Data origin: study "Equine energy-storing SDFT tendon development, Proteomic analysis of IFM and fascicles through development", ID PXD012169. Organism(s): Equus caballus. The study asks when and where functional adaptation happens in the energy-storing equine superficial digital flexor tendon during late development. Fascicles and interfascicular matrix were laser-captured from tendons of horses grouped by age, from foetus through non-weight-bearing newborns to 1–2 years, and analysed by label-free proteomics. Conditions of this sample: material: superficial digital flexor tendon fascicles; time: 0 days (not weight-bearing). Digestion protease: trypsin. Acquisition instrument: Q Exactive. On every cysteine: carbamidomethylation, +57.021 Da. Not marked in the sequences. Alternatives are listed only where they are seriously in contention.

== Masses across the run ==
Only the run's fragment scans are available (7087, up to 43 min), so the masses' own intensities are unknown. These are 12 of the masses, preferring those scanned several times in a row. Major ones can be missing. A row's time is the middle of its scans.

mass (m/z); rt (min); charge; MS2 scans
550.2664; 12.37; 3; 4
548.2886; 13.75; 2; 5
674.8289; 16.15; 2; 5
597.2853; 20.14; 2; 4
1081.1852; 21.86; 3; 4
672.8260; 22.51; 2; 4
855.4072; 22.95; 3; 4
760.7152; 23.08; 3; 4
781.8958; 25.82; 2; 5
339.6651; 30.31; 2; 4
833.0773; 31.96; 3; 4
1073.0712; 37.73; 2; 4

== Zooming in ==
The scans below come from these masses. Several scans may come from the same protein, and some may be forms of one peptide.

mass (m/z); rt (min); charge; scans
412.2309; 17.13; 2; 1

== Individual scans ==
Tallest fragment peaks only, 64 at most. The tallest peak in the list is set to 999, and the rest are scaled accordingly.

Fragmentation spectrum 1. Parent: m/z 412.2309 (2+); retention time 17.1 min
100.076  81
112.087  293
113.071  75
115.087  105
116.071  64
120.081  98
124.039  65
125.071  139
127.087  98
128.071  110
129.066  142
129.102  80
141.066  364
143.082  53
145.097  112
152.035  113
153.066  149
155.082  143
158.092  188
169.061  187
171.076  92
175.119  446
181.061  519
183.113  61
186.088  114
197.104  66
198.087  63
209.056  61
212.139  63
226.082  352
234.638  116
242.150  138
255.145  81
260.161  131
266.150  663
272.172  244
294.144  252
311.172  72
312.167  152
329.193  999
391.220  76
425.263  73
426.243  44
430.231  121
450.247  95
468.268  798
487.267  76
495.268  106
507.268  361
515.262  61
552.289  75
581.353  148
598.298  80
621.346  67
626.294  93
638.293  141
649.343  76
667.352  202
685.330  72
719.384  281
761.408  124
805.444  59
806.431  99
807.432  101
Matched peaks:
175.12 → y1
272.17 → y2
329.19 → y3
426.24 → y4
667.35 → y7
495.27 → b5
552.29 → b6
649.34 → b7
158.09 → y1-NH3
255.15 → y2-NH3
312.17 → y3-NH3
621.35 → a7
112.09 → imm(R-NH3)
Sequence: RPSGPGPR (likely, 80%); GRPPSGPR (unlikely, 20%)
Different peptides fit this precursor.

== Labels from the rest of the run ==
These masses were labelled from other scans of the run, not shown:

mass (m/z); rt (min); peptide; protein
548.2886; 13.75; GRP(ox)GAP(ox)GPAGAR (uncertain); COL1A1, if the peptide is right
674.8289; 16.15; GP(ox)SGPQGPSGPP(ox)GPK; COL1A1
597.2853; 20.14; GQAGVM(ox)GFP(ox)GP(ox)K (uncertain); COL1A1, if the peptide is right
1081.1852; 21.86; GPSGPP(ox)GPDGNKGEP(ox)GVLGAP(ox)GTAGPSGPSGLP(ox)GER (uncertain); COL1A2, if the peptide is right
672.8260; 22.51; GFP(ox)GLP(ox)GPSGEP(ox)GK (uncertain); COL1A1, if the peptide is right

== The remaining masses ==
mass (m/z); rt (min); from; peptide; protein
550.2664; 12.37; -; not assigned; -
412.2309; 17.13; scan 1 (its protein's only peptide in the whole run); RPSGPGPR (uncertain); IRAK2, if the peptide is right (rests on one peptide)
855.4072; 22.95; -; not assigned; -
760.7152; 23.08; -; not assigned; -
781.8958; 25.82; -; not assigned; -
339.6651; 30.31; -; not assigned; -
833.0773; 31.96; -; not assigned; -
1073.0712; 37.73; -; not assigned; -